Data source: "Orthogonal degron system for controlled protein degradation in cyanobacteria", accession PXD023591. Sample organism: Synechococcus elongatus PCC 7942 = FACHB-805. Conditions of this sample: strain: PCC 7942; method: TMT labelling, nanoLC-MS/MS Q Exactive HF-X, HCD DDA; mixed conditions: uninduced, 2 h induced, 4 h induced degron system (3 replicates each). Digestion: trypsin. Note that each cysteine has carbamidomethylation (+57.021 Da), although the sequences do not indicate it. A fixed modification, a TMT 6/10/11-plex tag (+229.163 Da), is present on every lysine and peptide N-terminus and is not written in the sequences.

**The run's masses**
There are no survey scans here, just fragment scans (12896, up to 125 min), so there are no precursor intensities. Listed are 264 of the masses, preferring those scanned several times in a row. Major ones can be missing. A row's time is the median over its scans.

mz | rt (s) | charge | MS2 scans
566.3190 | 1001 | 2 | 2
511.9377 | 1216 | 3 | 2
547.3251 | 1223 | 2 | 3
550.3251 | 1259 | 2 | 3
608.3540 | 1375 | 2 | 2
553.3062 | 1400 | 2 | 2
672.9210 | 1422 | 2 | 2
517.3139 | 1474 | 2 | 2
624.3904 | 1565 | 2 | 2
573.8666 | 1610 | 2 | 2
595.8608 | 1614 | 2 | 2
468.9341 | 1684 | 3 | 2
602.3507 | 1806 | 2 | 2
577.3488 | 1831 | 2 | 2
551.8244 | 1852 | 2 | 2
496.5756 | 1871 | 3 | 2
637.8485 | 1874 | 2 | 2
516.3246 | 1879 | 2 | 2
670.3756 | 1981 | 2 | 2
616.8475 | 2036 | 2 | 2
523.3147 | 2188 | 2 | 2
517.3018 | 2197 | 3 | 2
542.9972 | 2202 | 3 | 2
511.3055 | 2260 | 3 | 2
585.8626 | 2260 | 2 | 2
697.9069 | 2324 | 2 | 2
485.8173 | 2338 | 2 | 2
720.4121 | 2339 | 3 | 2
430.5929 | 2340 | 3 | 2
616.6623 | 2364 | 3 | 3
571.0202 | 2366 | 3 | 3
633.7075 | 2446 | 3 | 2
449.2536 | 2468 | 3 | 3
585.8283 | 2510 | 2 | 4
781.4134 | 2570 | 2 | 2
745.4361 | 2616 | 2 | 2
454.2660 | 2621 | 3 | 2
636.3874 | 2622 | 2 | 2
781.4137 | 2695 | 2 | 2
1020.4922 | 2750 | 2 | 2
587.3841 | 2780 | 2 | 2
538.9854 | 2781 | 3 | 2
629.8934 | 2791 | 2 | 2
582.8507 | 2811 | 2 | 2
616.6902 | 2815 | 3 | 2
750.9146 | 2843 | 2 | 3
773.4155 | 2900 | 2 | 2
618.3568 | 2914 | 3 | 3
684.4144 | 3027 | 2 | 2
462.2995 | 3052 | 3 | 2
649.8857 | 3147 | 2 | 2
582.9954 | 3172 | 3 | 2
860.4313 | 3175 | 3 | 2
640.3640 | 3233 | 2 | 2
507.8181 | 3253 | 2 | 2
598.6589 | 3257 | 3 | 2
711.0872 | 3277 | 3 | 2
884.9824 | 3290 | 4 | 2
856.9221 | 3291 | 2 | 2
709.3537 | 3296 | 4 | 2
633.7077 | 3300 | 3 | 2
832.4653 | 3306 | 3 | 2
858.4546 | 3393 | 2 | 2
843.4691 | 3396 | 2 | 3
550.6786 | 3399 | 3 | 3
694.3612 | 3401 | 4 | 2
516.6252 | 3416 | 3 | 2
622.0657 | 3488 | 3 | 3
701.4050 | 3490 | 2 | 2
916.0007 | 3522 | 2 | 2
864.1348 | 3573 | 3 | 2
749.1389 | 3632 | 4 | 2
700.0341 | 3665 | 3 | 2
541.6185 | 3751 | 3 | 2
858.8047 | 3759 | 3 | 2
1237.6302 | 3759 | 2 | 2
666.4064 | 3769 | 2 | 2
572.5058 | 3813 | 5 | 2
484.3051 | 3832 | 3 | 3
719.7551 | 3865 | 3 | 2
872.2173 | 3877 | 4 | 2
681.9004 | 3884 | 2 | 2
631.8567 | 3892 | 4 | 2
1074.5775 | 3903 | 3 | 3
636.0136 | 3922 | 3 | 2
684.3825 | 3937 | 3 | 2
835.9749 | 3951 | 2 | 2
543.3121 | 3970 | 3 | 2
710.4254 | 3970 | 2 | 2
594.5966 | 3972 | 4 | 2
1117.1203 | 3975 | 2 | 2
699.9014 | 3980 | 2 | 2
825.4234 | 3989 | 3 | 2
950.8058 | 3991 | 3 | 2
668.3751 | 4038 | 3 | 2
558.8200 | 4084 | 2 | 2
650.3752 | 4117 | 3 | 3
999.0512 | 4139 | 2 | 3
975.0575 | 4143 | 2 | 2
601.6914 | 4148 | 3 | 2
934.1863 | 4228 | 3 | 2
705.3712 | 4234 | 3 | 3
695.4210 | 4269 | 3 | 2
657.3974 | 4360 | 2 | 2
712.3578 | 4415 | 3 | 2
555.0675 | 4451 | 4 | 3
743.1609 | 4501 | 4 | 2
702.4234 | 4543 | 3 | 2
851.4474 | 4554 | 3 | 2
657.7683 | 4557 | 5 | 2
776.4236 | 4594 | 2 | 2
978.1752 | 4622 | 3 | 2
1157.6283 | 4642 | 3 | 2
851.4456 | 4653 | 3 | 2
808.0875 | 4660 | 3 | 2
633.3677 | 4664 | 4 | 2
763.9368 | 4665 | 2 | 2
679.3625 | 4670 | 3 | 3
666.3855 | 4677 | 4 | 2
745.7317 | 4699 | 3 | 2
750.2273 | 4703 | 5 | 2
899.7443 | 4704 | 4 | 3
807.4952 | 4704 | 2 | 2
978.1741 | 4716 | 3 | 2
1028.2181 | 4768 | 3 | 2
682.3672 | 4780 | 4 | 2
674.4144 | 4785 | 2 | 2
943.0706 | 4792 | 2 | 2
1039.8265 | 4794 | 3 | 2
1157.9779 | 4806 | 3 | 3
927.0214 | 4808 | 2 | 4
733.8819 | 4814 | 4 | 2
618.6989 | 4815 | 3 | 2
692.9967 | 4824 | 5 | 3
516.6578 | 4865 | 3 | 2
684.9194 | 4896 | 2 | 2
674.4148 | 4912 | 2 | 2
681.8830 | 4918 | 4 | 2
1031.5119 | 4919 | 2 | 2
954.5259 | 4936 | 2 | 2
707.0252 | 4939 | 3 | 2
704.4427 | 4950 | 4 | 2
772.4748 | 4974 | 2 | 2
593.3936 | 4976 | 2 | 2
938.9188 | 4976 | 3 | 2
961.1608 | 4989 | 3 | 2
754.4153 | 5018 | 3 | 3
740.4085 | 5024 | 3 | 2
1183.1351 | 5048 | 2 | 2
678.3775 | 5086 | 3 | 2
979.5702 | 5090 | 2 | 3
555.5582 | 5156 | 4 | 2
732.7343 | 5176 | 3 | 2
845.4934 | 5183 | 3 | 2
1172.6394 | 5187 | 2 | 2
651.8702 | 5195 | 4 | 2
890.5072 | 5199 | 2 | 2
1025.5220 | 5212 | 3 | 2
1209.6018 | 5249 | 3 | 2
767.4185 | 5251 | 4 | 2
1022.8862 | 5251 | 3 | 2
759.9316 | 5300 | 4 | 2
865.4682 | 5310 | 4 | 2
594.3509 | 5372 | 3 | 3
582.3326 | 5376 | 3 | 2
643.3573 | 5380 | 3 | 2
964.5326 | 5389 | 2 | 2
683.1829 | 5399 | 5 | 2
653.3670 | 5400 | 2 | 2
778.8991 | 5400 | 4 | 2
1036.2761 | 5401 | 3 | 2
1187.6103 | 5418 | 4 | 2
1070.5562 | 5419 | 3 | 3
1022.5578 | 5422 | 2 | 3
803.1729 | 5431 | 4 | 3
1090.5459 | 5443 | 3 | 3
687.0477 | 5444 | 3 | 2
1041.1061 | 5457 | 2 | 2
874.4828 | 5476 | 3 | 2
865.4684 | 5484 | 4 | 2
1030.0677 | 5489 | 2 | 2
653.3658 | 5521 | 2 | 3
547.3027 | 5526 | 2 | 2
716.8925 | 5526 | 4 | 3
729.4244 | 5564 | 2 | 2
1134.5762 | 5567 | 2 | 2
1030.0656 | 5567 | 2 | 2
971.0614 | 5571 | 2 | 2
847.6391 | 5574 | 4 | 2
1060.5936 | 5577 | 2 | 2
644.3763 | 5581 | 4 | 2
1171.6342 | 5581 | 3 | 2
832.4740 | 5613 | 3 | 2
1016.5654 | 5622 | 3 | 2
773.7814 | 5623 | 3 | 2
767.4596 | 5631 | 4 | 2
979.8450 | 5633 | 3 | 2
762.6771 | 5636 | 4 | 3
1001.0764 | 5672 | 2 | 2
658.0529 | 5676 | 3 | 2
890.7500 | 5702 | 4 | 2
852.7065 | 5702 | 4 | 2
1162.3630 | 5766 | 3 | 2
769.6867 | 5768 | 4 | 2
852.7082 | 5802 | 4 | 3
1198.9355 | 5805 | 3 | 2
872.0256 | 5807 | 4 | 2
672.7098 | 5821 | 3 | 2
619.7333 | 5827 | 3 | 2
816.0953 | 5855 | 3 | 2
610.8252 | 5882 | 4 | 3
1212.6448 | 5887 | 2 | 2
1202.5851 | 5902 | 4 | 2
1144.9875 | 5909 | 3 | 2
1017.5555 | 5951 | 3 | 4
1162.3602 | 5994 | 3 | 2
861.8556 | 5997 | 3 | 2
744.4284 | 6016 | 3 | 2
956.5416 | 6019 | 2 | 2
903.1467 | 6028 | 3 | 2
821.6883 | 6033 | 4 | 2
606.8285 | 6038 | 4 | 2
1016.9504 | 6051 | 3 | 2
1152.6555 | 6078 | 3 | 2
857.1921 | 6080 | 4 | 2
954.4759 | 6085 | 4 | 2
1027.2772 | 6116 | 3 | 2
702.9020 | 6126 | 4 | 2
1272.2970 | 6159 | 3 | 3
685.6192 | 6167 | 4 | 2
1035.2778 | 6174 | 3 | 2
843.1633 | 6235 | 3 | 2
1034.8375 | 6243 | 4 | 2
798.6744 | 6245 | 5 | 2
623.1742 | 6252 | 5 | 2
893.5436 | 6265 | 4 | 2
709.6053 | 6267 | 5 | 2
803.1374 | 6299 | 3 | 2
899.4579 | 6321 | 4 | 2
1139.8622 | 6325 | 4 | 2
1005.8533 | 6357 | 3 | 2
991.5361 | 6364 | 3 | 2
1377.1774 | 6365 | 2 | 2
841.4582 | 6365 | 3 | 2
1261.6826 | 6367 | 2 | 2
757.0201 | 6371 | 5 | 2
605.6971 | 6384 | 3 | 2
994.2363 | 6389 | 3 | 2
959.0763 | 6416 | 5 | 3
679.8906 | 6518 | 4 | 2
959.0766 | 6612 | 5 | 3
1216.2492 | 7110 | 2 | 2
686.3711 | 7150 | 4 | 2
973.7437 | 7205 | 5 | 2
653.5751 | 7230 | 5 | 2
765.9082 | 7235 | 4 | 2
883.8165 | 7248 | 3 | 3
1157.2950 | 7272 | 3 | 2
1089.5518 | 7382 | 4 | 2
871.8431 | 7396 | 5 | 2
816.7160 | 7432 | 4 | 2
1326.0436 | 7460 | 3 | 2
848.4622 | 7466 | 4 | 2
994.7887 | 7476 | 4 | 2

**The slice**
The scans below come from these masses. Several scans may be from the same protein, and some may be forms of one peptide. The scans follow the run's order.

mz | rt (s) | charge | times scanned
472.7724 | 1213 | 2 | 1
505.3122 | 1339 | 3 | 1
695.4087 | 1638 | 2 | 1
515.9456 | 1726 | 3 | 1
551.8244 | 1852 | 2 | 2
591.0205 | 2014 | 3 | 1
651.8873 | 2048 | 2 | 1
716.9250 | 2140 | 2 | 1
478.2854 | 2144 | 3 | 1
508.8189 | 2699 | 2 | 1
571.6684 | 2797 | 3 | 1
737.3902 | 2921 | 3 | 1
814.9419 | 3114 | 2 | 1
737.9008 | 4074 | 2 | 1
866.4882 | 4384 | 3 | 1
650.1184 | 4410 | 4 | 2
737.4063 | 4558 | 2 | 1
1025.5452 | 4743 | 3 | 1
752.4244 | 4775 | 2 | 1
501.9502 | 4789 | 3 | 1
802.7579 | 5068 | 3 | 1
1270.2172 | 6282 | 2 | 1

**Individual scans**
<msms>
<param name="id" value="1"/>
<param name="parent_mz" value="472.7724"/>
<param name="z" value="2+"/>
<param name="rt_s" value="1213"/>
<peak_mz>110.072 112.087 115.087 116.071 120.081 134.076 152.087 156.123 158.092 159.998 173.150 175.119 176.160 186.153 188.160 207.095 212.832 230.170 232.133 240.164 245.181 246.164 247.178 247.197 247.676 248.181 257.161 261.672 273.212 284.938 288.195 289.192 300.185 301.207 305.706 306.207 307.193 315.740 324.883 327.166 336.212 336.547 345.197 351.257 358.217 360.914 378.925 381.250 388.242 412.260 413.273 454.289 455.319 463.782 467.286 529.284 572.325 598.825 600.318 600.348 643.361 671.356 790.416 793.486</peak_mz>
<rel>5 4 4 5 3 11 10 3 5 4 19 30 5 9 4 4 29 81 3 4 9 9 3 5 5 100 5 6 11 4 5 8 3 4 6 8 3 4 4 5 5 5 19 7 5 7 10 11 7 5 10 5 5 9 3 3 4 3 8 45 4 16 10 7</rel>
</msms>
Fragment assignments:
y1 +R: 175.12
y6: 600.35
b1 +D: 345.20
b3 +PS: 529.28
b4 +A: 600.32
b5 +A: 671.36
y1-NH3: 158.09
y2-NH3: 257.16
a4: 572.33
a5: 643.36
Imm-R-NH3: 112.09
tag ion: 230.17
Match: DPSAAVR
Conf.: 95%

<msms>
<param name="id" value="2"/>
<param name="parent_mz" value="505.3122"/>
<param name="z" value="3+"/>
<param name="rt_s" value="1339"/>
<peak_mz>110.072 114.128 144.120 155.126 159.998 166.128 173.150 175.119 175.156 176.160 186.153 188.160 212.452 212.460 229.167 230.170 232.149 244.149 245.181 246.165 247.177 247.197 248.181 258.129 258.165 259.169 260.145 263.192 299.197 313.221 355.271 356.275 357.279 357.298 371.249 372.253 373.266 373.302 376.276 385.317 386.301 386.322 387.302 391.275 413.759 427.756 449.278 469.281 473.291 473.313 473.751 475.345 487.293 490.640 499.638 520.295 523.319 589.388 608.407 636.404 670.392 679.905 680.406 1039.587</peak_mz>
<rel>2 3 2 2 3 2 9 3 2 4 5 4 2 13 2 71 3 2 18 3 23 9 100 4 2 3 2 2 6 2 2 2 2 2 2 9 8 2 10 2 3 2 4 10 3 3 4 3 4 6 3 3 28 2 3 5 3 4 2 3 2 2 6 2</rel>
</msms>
Fragment assignments:
y1 +K: 376.28
y2 +V: 475.35
y3 +N: 589.39
b6²⁺: 427.76
b8 +AN: 1039.59
b8²⁺: 520.30
b3-NH3: 523.32
b4-NH3: 636.40
precursor-NH3³⁺: 499.64
tag ion: 230.17
Match: RPGLSNANVK
Conf.: 90%

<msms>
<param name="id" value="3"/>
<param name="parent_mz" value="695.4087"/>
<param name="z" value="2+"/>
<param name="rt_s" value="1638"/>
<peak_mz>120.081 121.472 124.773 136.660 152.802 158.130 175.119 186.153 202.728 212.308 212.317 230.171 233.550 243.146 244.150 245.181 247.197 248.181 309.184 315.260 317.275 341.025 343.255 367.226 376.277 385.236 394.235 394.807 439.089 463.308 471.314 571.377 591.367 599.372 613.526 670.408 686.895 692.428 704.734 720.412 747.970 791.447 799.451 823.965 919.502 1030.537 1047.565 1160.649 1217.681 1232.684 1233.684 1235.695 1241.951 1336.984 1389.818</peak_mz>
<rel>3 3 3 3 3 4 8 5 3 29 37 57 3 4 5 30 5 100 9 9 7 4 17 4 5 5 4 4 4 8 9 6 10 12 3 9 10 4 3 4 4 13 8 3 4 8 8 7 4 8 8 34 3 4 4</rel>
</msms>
Fragment assignments:
y1 +K: 376.28
y2 +S: 463.31
y3 +Q: 591.37
y4 +E: 720.41
y5 +A: 791.45
y6 +Q: 919.50
y7 +Q: 1047.57
b1 +L: 343.26
b2 +Q: 471.31
b3 +Q: 599.37
b4 +A: 670.41
b5 +E: 799.45
y7-NH3: 1030.54
a1: 315.26
a3: 571.38
precursor-NH3²⁺: 686.90
precursor: 1389.82
tag ion: 230.17
Match: LQQAEQSK
Conf.: 99%

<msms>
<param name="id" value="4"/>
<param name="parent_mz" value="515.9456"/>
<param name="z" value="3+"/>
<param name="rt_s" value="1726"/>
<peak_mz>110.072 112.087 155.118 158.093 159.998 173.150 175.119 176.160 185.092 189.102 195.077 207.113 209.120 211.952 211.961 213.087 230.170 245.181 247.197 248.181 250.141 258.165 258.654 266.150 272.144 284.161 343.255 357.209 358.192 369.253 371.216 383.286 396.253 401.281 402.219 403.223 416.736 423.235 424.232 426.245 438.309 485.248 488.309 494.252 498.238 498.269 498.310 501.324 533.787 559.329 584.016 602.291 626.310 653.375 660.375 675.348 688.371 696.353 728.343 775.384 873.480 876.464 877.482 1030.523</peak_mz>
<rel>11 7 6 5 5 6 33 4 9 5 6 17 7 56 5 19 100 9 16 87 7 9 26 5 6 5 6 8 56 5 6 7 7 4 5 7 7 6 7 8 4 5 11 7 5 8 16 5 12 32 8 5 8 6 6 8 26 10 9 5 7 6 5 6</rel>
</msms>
Fragment assignments:
y1 +R: 175.12
y4²⁺ +QGR: 258.65
y8²⁺: 494.25
y10²⁺ +TD: 602.29
b1 +L: 343.26
b3 +TD: 559.33
b4 +E: 688.37
b7 +LND: 1030.52
y1-NH3: 158.09
y3-NH3: 371.22
y4-NH3²⁺: 250.14
y6-NH3: 728.34
y8-H2O²⁺: 485.25
a4: 660.38
Imm-R-NH3: 112.09
tag ion: 230.17
Match: LTDELNDQGRR
Conf.: 99%

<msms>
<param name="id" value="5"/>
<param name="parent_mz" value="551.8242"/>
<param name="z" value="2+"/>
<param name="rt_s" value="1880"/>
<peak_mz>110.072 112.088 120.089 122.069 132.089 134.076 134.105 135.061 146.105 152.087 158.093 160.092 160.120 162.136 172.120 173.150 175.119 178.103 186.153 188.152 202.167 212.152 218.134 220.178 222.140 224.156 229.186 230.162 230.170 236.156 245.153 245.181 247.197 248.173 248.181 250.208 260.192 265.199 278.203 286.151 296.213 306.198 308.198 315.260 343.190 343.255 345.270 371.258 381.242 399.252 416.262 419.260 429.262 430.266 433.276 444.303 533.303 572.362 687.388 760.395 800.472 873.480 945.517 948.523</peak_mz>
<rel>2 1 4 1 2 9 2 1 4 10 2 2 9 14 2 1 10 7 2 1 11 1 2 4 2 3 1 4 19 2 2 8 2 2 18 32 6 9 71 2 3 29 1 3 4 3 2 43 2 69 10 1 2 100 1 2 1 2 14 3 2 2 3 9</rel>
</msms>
Fragment assignments:
y1 +R: 175.12
y3 +LQ: 416.26
y6 +TQD: 760.40
b1 +L: 343.26
b2 +T: 444.30
b3 +Q: 572.36
b4 +D: 687.39
b5 +L: 800.47
y1-NH3: 158.09
y2-NH3: 286.15
a1: 315.26
Imm-R-NH3: 112.09
tag ion: 230.17
Match: LTQDLQR
Conf.: 90%

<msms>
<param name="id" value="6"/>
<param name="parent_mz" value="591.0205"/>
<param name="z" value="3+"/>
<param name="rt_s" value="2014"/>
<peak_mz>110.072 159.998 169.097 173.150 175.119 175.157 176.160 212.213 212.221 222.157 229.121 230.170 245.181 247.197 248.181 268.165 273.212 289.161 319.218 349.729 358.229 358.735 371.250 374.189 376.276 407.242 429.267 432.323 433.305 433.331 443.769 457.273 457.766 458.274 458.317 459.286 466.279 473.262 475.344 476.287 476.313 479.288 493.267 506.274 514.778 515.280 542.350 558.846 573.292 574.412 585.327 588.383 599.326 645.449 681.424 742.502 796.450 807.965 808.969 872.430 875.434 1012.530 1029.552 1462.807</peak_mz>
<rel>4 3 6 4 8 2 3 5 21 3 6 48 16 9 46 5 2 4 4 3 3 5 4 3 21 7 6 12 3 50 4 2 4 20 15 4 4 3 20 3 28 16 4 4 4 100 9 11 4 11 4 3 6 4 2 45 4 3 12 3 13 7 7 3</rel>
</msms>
Fragment assignments:
y1 +K: 376.28
y2 +V: 475.34
y3 +V: 574.41
y4 +A: 645.45
y5 +P: 742.50
b1 +Q: 358.23
b2 +A: 429.27
b3 +L: 542.35
b4²⁺ +R: 349.73
b5²⁺ +D: 407.24
b6²⁺ +T: 457.77
b7 +D: 1029.55
b7²⁺: 515.28
b9²⁺ +PA: 599.33
y2-NH3: 458.32
b4-NH3: 681.42
b5-NH3: 796.45
b7-NH3: 1012.53
b7-H2O²⁺: 506.27
PAV internal: 268.17
tag ion: 230.17
Match: QALRDTDPAVVK
Conf.: 99%

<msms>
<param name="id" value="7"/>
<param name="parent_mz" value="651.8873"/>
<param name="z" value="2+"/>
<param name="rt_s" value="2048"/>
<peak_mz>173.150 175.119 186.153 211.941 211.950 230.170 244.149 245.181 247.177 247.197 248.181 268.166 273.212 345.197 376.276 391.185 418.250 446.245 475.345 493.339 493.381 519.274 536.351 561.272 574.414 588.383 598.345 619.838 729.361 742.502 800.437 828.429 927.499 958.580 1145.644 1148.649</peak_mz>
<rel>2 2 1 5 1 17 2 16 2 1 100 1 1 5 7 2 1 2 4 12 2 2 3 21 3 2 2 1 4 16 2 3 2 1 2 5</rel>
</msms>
Against scan 6, the neutral mass is about 468.28 Da lighter. Recurring here: that scan's y1, y2, y3 and y5. Moved by the same mass: that scan's b7 to 561.27 (b3 here).
Fragment assignments:
y1 +K: 376.28
y2 +V: 475.35
y3 +V: 574.41
y5 +PA: 742.50
y7 +TD: 958.58
b1 +D: 345.20
b2 +T: 446.25
b3 +D: 561.27
b5 +PA: 729.36
b6 +V: 828.43
b7 +V: 927.50
a2: 418.25
a6: 800.44
PAV internal: 268.17
tag ion: 230.17
Match: DTDPAVVK
Conf.: 99%

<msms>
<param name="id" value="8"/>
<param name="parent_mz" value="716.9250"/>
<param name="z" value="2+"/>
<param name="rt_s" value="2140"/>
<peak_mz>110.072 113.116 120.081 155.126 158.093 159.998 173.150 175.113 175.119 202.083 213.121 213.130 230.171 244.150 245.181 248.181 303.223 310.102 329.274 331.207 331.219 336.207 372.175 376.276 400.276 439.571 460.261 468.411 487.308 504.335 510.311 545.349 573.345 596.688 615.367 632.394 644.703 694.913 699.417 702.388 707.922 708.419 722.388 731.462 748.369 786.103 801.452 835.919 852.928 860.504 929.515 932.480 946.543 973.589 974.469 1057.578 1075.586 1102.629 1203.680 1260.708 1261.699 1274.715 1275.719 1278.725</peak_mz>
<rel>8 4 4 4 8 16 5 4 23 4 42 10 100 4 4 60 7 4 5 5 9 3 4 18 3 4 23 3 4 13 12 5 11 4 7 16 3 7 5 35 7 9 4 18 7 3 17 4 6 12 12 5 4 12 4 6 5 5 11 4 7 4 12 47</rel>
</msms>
Fragment assignments:
y1 +K: 376.28
y2 +Q: 504.34
y3 +Q: 632.39
y4 +V: 731.46
y5 +E: 860.50
y6 +L: 973.59
y7 +E: 1102.63
b1 +T: 331.22
b2 +E: 460.26
b3 +L: 573.35
b4 +E: 702.39
b5 +V: 801.45
b6 +Q: 929.52
b7 +Q: 1057.58
y2-NH3: 487.31
y3-NH3: 615.37
a1: 303.22
a3: 545.35
precursor-H2O²⁺: 707.92
precursor-NH3²⁺: 708.42
ELE internal: 372.18
tag ion: 230.17
Match: TELEVQQK
Conf.: 99%

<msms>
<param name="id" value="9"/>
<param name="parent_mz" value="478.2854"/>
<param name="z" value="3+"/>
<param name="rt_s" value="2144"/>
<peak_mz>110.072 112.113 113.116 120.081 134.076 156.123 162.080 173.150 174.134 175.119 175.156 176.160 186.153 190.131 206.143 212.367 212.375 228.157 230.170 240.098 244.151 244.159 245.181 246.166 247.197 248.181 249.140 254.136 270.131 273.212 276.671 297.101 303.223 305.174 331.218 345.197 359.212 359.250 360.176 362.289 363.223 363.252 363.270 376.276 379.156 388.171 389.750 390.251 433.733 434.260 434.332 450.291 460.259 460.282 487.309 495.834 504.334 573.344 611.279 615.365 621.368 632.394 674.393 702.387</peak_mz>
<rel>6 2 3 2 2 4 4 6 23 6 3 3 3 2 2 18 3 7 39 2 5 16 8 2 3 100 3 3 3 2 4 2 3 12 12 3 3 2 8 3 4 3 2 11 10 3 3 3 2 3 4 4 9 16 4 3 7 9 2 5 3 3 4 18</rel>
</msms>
Same neutral mass as scan 8, in a different charge state and at about the same time. The peaks in common include scan 8's b1, b2, b3, b4, y1, y2 and y3.
Fragment assignments:
y1 +K: 376.28
y2 +Q: 504.33
y3 +Q: 632.39
b1 +T: 331.22
b2 +E: 460.26
b3 +L: 573.34
b4 +E: 702.39
y1-NH3: 359.25
y2-NH3: 487.31
y2-NH3²⁺: 244.16
y3-NH3: 615.37
a1: 303.22
a4: 674.39
tag ion: 230.17
Match: TELEVQQK
Conf.: 99%

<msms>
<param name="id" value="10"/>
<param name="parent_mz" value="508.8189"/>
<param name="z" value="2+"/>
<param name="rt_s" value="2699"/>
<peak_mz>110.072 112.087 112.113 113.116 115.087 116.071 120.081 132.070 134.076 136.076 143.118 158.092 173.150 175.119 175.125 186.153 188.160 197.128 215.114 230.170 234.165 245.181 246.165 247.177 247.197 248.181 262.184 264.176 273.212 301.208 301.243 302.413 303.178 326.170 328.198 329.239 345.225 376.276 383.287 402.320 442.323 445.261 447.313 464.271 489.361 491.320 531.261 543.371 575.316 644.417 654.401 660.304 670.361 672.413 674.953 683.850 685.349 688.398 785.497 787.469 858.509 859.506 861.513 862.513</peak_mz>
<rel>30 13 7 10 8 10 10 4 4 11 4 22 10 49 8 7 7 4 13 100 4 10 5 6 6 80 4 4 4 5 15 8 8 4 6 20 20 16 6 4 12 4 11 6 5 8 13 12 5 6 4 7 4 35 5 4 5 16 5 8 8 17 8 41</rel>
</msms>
Fragment assignments:
y1 +R: 175.12
y3 +LG: 345.23
y5 +TE: 575.32
y6 +L: 688.40
b1 +V: 329.24
b2 +L: 442.32
b3 +T: 543.37
b4 +E: 672.41
b5 +L: 785.50
y1-NH3: 158.09
y2-NH3: 215.11
y3-NH3: 328.20
b4-H2O: 654.40
a1: 301.24
a4: 644.42
Imm-R-NH3: 112.09
tag ion: 230.17
Match: VLTELGR
Conf.: 99%

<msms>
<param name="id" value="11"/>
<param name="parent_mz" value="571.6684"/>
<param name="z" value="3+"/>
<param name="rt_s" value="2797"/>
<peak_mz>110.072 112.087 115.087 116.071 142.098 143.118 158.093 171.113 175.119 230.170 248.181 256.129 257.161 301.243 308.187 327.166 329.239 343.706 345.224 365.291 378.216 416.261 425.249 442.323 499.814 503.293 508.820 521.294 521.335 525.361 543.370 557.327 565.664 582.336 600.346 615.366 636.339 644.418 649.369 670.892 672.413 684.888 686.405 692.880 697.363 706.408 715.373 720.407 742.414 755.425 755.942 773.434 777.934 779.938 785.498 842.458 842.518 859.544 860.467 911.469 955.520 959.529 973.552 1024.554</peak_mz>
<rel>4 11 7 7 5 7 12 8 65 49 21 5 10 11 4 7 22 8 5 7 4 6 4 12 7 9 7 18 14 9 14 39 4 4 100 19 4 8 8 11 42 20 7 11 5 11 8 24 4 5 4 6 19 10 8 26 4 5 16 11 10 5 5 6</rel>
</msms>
Against scan 10, this peptide measures about 696.36 Da heavier. The peaks in common include scan 10's b1, b2, b3, b4, b5 and y1.
Fragment assignments:
y1 +R: 175.12
y3 +AV: 345.22
y4 +A: 416.26
y5 +S: 503.29
y6 +P: 600.35
y7 +D: 715.37
y10²⁺ +LGR: 521.29
y12²⁺ +TE: 636.34
y13²⁺ +L: 692.88
b1 +V: 329.24
b2 +L: 442.32
b3 +T: 543.37
b4 +E: 672.41
b5 +L: 785.50
b6 +G: 842.52
b7²⁺ +R: 499.81
b8²⁺ +D: 557.33
b10²⁺ +PS: 649.37
b11²⁺ +A: 684.89
b12²⁺ +A: 720.41
y1-NH3: 158.09
y2-NH3: 257.16
y6-H2O: 582.34
y7-H2O: 697.36
y9-NH3: 911.47
y10-NH3: 1024.55
b3-H2O: 525.36
a1: 301.24
a4: 644.42
precursor-H2O³⁺: 565.66
LG-CO internal: 143.12
LG internal: 171.11
PSA internal: 256.13
PSAA internal: 327.17
Imm-R-NH3: 112.09
tag ion: 230.17
Match: VLTELGRDPSAAVR
Conf.: 99%

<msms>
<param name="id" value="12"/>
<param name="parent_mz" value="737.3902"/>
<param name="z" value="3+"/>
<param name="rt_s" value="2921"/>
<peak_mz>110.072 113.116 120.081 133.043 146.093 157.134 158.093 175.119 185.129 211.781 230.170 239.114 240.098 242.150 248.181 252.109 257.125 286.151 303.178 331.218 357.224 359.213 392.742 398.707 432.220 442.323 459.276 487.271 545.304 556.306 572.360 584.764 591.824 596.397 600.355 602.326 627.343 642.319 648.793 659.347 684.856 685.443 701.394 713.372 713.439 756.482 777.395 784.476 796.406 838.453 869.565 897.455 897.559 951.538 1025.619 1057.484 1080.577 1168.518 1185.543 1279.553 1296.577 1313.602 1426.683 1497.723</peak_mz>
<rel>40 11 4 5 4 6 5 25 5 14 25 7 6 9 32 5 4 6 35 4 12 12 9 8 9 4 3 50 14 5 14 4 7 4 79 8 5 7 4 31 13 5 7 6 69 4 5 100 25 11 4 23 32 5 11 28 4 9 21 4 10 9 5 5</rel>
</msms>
Fragment assignments:
y1 +R: 175.12
y2 +Q: 303.18
y3 +E: 432.22
y4 +L: 545.30
y5 +N: 659.35
y6 +H: 796.41
y6²⁺: 398.71
y7 +T: 897.46
y8 +C: 1057.48
y9 +Q: 1185.54
y10 +Q: 1313.60
y11 +L: 1426.68
y12 +A: 1497.72
b1 +E: 359.21
b2 +Q: 487.27
b3 +I: 600.36
b4 +L: 713.44
b5 +A: 784.48
b6 +L: 897.56
b7 +Q: 1025.62
y1-NH3: 158.09
y2-NH3: 286.15
y5-NH3: 642.32
y9-NH3: 1168.52
y9-NH3²⁺: 584.76
y10-NH3: 1296.58
y10-NH3²⁺: 648.79
a1: 331.22
a2: 459.28
a3: 572.36
a4: 685.44
a5: 756.48
a6: 869.57
LA-CO internal: 157.13
LA internal: 185.13
TH internal: 239.11
QI internal: 242.15
HN internal: 252.11
QQ internal: 257.13
Imm-H: 110.07
Imm-C(cam): 133.04
tag ion: 230.17
Match: EQILALQQCTHNLEQR
Conf.: 99%

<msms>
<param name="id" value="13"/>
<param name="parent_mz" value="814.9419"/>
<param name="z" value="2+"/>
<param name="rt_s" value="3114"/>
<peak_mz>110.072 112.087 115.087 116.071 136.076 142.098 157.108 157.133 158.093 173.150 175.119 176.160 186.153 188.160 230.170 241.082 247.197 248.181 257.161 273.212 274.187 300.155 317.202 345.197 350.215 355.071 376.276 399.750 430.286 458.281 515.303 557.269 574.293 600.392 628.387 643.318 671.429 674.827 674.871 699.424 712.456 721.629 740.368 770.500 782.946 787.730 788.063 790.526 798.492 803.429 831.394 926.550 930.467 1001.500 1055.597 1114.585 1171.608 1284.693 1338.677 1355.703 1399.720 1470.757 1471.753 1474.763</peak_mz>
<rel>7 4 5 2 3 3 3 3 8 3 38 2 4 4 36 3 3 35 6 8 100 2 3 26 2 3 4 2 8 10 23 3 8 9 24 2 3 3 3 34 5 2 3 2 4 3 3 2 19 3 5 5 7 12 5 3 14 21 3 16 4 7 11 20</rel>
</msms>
Fragment assignments:
y1 +R: 175.12
y2 +V: 274.19
y5 +NAD: 574.29
y7 +QE: 831.39
y8 +V: 930.47
y9 +A: 1001.50
y10 +I: 1114.59
y11 +G: 1171.61
y12 +L: 1284.69
b1 +D: 345.20
b2 +L: 458.28
b3 +G: 515.30
b4 +I: 628.39
b5 +A: 699.42
b6 +V: 798.49
b7 +Q: 926.55
b8 +E: 1055.60
b11 +NAD: 1355.70
y1-H2O: 157.11
y1-NH3: 158.09
y2-NH3: 257.16
y5-NH3: 557.27
b11-NH3: 1338.68
a1: 317.20
a2: 430.29
a4: 600.39
a5: 671.43
a6: 770.50
Imm-R-NH3: 112.09
tag ion: 230.17
Match: DLGIAVQENADVR
Conf.: 99%

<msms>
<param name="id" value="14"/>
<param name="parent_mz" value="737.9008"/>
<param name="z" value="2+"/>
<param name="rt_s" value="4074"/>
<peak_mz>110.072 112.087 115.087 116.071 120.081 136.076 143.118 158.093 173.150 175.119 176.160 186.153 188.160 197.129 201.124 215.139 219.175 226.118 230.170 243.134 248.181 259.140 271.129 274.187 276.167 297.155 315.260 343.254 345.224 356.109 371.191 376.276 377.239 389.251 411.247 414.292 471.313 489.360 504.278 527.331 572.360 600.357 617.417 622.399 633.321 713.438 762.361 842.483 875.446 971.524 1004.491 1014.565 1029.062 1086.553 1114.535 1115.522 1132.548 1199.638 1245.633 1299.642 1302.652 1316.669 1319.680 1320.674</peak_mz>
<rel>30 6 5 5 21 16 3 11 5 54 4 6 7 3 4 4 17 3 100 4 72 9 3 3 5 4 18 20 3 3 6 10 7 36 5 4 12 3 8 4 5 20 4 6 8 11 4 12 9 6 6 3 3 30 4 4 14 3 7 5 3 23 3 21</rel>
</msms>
Fragment assignments:
y1 +R: 175.12
y2 +T: 276.17
y3 +L: 389.25
y4 +D: 504.28
y5 +E: 633.32
y6 +E: 762.36
y7 +L: 875.45
y8 +E: 1004.49
y9 +Q: 1132.55
b1 +I: 343.25
b2 +Q: 471.31
b3 +E: 600.36
b4 +L: 713.44
b5 +E: 842.48
b6 +E: 971.52
b7 +D: 1086.55
b8 +L: 1199.64
y1-NH3: 158.09
y2-NH3: 259.14
y9-H2O: 1114.54
y9-NH3: 1115.52
a1: 315.26
a3: 572.36
LT-H2O internal: 197.13
LT internal: 215.14
EL internal: 243.13
QEL internal: 371.19
Imm-R-NH3: 112.09
tag ion: 230.17
Match: IQELEEDLTR
Conf.: 99%

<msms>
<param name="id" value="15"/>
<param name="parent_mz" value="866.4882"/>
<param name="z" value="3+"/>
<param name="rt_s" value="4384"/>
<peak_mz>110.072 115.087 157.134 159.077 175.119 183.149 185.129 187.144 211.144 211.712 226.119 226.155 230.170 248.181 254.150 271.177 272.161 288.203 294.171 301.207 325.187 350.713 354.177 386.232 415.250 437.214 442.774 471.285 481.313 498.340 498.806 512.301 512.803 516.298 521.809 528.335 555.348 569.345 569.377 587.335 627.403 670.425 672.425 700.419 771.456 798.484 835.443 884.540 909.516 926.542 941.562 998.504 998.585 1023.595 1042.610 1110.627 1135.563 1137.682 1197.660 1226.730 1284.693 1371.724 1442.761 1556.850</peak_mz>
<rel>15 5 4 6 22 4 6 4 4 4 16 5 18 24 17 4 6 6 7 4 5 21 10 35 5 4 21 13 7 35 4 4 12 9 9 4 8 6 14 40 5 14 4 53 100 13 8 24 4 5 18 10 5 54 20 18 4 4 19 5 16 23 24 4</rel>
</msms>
Fragment assignments:
y1 +R: 175.12
y2 +L: 288.20
y4 +PI: 498.34
y5 +A: 569.38
y6 +T: 670.43
y7 +Q: 798.48
y8 +Q: 926.54
y9 +P: 1023.60
y9²⁺: 512.30
y10 +S: 1110.63
y11 +S: 1197.66
y12 +S: 1284.69
y13 +S: 1371.72
y14 +A: 1442.76
b1 +A: 301.21
b2 +N: 415.25
b3 +T: 516.30
b4 +A: 587.34
b5 +L: 700.42
b6 +A: 771.46
b7 +L: 884.54
b8 +G: 941.56
b9 +T: 1042.61
b11 +IA: 1226.73
y2-NH3: 271.18
y4-NH3: 481.31
y8-NH3: 909.52
b10-H2O: 1137.68
b15-H2O: 1556.85
a5: 672.43
AL-CO internal: 157.13
GT internal: 159.08
PI-CO internal: 183.15
AL internal: 185.13
PI internal: 211.14
PQ internal: 226.12
LGT-H2O internal: 254.15
LGT internal: 272.16
PQQ internal: 354.18
tag ion: 230.17
Match: ANTALALGTIASSSSPQQTAPILR
Conf.: 99%

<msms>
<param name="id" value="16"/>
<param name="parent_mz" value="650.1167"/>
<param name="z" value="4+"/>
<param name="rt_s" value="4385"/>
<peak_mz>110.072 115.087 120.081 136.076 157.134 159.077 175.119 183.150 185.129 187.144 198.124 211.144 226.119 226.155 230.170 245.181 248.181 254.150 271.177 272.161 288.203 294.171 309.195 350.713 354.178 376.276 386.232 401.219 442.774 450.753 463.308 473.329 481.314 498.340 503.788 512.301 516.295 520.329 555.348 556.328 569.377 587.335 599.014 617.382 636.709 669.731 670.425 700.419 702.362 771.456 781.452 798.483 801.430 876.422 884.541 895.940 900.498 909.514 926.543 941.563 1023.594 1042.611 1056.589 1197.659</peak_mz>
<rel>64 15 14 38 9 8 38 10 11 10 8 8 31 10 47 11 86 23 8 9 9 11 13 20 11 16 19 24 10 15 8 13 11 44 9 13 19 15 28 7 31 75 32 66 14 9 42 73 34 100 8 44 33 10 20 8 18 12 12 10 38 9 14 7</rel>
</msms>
Same neutral mass as scan 15, at another charge and at about the same time. The peaks in common include that scan's y4, y5, y6, y7, y8, y9, y9²⁺ and y11.
Fragment assignments:
y1 +R: 175.12
y2 +L: 288.20
y4 +PI: 498.34
y5 +A: 569.38
y6 +T: 670.43
y7 +Q: 798.48
y8 +Q: 926.54
y9 +P: 1023.59
y9²⁺: 512.30
y11 +SS: 1197.66
b3 +ANT: 516.30
b4 +A: 587.34
b5 +L: 700.42
b6 +A: 771.46
b7 +L: 884.54
b8 +G: 941.56
b9 +T: 1042.61
y2-NH3: 271.18
y4-NH3: 481.31
y7-NH3: 781.45
y8-NH3: 909.51
y9-NH3²⁺: 503.79
AL-CO internal: 157.13
GT internal: 159.08
PI-CO internal: 183.15
AL internal: 185.13
PQ-CO internal: 198.12
PI internal: 211.14
PQ internal: 226.12
LGT-H2O internal: 254.15
LGT internal: 272.16
PQQ internal: 354.18
tag ion: 230.17
Match: ANTALALGTIASSSSPQQTAPILR
Conf.: 99%

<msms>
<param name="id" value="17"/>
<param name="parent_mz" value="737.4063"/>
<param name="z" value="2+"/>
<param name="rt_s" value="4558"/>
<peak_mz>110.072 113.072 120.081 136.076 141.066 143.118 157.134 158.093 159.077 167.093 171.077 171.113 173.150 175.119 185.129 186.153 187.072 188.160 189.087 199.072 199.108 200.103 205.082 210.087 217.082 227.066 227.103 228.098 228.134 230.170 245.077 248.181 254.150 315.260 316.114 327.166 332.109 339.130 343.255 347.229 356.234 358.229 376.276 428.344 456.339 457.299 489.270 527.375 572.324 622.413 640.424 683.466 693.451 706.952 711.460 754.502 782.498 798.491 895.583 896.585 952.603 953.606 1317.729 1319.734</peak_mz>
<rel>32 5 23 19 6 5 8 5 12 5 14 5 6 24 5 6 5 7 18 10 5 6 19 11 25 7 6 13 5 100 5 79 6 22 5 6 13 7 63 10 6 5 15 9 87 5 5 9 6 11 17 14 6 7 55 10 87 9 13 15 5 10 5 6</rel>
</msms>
Fragment assignments:
y2 +DA: 205.08
b1 +L: 343.26
b2 +L: 456.34
b4 +PS: 640.42
b5 +A: 711.46
b6 +A: 782.50
b7 +I: 895.58
b8 +G: 952.60
y2-H2O: 187.07
y3-H2O: 316.11
b4-H2O: 622.41
b5-H2O: 693.45
a1: 315.26
a2: 428.34
a5: 683.47
a6: 754.50
PSAA internal: 327.17
SED internal: 332.11
tag ion: 230.17
Match: LLPSAAIGTSEDA
Conf.: 99%

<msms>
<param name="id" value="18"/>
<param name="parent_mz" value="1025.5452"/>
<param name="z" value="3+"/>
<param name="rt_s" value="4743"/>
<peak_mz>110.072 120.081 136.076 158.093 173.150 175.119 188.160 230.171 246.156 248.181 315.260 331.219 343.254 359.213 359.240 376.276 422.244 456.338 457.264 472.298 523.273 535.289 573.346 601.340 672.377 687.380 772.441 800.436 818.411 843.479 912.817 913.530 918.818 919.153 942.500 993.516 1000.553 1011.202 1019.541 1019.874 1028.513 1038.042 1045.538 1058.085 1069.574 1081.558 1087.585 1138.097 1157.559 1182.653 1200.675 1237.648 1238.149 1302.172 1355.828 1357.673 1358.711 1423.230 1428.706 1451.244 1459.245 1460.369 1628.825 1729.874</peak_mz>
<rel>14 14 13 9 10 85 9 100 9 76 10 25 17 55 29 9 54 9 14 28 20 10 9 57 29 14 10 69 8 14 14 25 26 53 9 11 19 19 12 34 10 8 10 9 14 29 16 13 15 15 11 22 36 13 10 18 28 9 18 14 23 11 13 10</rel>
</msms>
Fragment assignments:
y1 +R: 175.12
y2 +A: 246.16
y3 +L: 359.24
y6 +QAE: 687.38
y7 +R: 843.48
y7²⁺: 422.24
y9 +SD: 1045.54
y9²⁺: 523.27
y19²⁺: 1038.04
y20²⁺ +S: 1081.56
y21²⁺ +I: 1138.10
y23²⁺ +AQ: 1237.65
y24²⁺ +E: 1302.17
b1 +E: 359.21
b2 +L: 472.30
b3 +E: 601.34
b4 +A: 672.38
b5 +Q: 800.44
b7 +IS: 1000.55
b8 +S: 1087.59
b9 +L: 1200.68
y1-NH3: 158.09
y9-NH3: 1028.51
y10-NH3: 1157.56
y12-NH3: 1357.67
y13-NH3: 1428.71
y15-NH3: 1628.83
y16-NH3: 1729.87
b8-H2O: 1069.57
b9-H2O: 1182.65
a1: 331.22
a3: 573.35
a5: 772.44
precursor-H2O³⁺: 1019.54
precursor-NH3³⁺: 1019.87
tag ion: 230.17
y23²⁺ iso1: 1238.15
Match: ELEAQISSLQTSLATVESDRQAELAR
Conf.: 99%

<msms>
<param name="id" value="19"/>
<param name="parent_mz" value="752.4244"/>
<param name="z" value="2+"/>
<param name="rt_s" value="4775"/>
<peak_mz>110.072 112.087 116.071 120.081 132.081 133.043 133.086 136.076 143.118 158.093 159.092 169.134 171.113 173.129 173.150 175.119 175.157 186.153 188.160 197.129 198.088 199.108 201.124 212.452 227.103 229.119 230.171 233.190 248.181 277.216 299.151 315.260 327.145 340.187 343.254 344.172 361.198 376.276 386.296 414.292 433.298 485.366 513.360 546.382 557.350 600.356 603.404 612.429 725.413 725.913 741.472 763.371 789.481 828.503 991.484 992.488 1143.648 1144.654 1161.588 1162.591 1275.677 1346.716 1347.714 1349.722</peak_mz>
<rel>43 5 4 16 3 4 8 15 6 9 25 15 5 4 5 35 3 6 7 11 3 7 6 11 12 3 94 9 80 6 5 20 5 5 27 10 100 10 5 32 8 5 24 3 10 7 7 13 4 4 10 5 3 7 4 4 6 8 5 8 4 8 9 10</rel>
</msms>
Fragment assignments:
y1 +R: 175.12
y2 +W: 361.20
y6: 763.37
y8 +VE: 991.48
y10 +AV: 1161.59
b1 +L: 343.25
b2 +A: 414.29
b3 +V: 513.36
b4 +V: 612.43
b5 +E: 741.47
b6 +S: 828.50
b9 +LSD: 1143.65
y1-NH3: 158.09
y2-NH3: 344.17
a1: 315.26
a2: 386.30
a3: 485.37
Imm-R-NH3: 112.09
Imm-W: 159.09
tag ion: 230.17
y8 iso1: 992.49
b9 iso1: 1144.65
y10 iso1: 1162.59
Match: LAVVESLSDWR
Conf.: 99%

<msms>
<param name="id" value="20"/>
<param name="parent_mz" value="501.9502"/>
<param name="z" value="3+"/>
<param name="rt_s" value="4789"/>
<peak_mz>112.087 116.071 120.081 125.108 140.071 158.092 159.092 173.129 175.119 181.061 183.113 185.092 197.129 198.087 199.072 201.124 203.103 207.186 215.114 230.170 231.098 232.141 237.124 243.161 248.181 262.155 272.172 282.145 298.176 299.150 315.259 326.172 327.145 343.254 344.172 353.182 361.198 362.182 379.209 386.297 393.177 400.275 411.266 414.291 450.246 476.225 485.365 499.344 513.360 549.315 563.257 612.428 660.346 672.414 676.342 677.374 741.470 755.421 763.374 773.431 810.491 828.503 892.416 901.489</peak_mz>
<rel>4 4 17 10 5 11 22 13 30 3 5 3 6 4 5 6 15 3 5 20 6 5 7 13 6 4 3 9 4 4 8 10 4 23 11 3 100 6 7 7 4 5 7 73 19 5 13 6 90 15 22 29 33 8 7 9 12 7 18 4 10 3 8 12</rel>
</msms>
The same neutral mass as scan 19, at another charge and at about the same time. Shared peaks include scan 19's b2, b3, b4, b5, b6, y1, y2 and y6.
Fragment assignments:
y1 +R: 175.12
y2 +W: 361.20
y3 +D: 476.23
y4 +S: 563.26
y5 +L: 676.34
y6 +S: 763.37
y7 +E: 892.42
b1 +L: 343.25
b2 +A: 414.29
b3 +V: 513.36
b4 +V: 612.43
b5 +E: 741.47
b6 +S: 828.50
y1-NH3: 158.09
y2-NH3: 344.17
b6-H2O: 810.49
a1: 315.26
a2: 386.30
a3: 485.37
SL-CO internal: 173.13
SL-H2O internal: 183.11
SL internal: 201.12
Imm-R-NH3: 112.09
Imm-W: 159.09
tag ion: 230.17
Match: LAVVESLSDWR
Conf.: 99%

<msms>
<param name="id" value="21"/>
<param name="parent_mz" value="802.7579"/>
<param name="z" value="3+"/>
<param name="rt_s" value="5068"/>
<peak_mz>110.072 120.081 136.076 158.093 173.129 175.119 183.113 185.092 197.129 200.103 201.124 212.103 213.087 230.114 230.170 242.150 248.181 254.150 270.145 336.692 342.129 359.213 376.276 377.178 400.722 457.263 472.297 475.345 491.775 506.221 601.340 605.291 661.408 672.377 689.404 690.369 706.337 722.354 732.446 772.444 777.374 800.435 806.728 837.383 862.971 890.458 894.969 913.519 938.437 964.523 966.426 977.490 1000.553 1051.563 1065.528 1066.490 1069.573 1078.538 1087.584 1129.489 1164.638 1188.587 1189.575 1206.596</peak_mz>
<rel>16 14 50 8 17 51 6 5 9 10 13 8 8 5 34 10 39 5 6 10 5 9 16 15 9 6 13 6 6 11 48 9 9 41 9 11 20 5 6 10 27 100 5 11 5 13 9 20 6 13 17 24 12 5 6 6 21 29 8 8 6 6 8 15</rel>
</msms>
Against scan 18, the neutral mass is about 668.36 Da lighter. Recurring here: that scan's b1, b2, b3, b4, b5, b7, b8 and y1. Shifted by that mass: scan 18's y9 to 377.18 (y3 here).
Fragment assignments:
y1 +R: 175.12
y3 +SD: 377.18
y4 +E: 506.22
y5 +V: 605.29
y6 +T: 706.34
y7 +A: 777.37
y8 +L: 890.46
y9 +S: 977.49
y10 +T: 1078.54
y11 +Q: 1206.60
b1 +E: 359.21
b2 +L: 472.30
b3 +E: 601.34
b4 +A: 672.38
b5 +Q: 800.44
b6 +I: 913.52
b7 +S: 1000.55
b8 +S: 1087.58
y1-NH3: 158.09
y11-H2O: 1188.59
y11-NH3: 1189.58
b8-H2O: 1069.57
a5: 772.44
IS-CO internal: 173.13
IS-H2O internal: 183.11
AQ internal: 200.10
IS internal: 201.12
QT-H2O internal: 212.10
QT internal: 230.11
QI internal: 242.15
tag ion: 230.17
Match: ELEAQISSLQTSLATVESDR
Conf.: 99%

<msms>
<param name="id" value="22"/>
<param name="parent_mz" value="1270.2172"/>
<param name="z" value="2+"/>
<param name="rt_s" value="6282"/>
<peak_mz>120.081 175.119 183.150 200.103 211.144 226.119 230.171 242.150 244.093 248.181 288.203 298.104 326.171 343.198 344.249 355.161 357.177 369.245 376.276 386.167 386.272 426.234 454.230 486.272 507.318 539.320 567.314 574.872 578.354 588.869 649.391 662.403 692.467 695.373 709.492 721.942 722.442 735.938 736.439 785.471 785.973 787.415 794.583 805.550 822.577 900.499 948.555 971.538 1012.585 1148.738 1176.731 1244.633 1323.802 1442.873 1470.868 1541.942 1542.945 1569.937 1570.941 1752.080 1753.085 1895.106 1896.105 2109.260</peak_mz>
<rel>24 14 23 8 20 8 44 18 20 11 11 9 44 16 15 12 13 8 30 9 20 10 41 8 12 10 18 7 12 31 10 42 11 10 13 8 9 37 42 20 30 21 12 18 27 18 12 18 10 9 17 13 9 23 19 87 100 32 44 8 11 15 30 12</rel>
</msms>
Fragment assignments:
b1 +R: 386.27
b4 +PIL: 709.49
b5 +L: 822.58
b8 +PQE: 1176.73
b9 +F: 1323.80
b10 +F: 1470.87
b10²⁺: 735.94
b11 +V: 1569.94
b11²⁺: 785.47
b14 +PLD: 1895.11
y4-H2O: 386.17
b4-NH3: 692.47
b5-NH3: 805.55
a5: 794.58
a8: 1148.74
a10: 1442.87
a11: 1541.94
PLD internal: 326.17
PQE internal: 355.16
LDQ internal: 357.18
PLDQ internal: 454.23
PLDQL internal: 567.31
PLDQLQ internal: 695.37
Imm-F: 120.08
tag ion: 230.17
b10²⁺ iso1: 736.44
b11²⁺ iso1: 785.97
a11 iso1: 1542.95
b11 iso1: 1570.94
b14 iso1: 1896.11
Match: RPILLPQEFFVPLDQLQADA
Conf.: 90%
Apparently also in the isolation window: AQASAELAGTDLESQFVSLEAGGDVEDELAAMK, charge 3, m/z 1270.98; its peaks: y1 376.28, y2 507.32, y3 578.35, y4 649.39, b6 787.42, b7 900.50, b8 971.54, b11 1244.63

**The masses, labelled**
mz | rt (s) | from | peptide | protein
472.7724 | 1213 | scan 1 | DPSAAVR | mut3D
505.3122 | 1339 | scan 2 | RPGLSNANVK | DUF1257 domain-containing protein (Q31R69)
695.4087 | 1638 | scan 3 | LQQAEQSK | mut3D
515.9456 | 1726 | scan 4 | LTDELNDQGRR | mut3D
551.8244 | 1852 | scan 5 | LTQDLQR | mut3D
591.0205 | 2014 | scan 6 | QALRDTDPAVVK | mut3D
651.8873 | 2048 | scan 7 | DTDPAVVK | mut3D
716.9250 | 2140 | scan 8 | TELEVQQK | Lipopolysaccharide assembly protein A domain-containing protein (Q31LR4)
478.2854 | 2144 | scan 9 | TELEVQQK | Lipopolysaccharide assembly protein A domain-containing protein (Q31LR4)
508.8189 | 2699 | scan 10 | VLTELGR | mut3D
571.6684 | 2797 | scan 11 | VLTELGRDPSAAVR | mut3D
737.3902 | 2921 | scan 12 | EQILALQQCTHNLEQR | mut3D
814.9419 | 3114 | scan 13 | DLGIAVQENADVR | DUF1257 domain-containing protein (Q31R69)
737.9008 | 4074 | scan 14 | IQELEEDLTR | Lipopolysaccharide assembly protein A domain-containing protein (Q31LR4)
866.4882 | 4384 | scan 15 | ANTALALGTIASSSSPQQTAPILR | mut3D
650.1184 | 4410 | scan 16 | ANTALALGTIASSSSPQQTAPILR | mut3D
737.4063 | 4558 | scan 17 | LLPSAAIGTSEDA | Lipopolysaccharide assembly protein A domain-containing protein (Q31LR4)
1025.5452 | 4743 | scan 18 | ELEAQISSLQTSLATVESDRQAELAR | mut3D
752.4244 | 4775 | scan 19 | LAVVESLSDWR | mut3D
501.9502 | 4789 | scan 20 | LAVVESLSDWR | mut3D
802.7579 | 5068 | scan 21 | ELEAQISSLQTSLATVESDR | mut3D
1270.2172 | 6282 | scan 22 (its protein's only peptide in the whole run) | RPILLPQEFFVPLDQLQADA | Uncharacterized protein (Q31LV3) (rests on one peptide)

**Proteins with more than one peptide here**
- Scans 1, 3, 4, 5, 6, 7, 10, 11, 12, 15, 16, 18, 19, 20 and 21: 13 peptides of Uncharacterized protein mut3D (mut3D, O05160). These scans cover residues 26-33, 36-42, 47-57, 92-117, 134-149, 217-265 and 275-286 of its 347 residues.
- Scans 2 and 13: 2 peptides of DUF1257 domain-containing protein (Synpcc7942_0418, Q31R69). These scans cover residues 23-35 and 103-112 of its 116 residues.
- Scans 8, 9, 14 and 17: 3 peptides of Lipopolysaccharide assembly protein A domain-containing protein (Synpcc7942_1975, Q31LR4). These scans cover residues 85-94 and 97-117 of its 117 residues.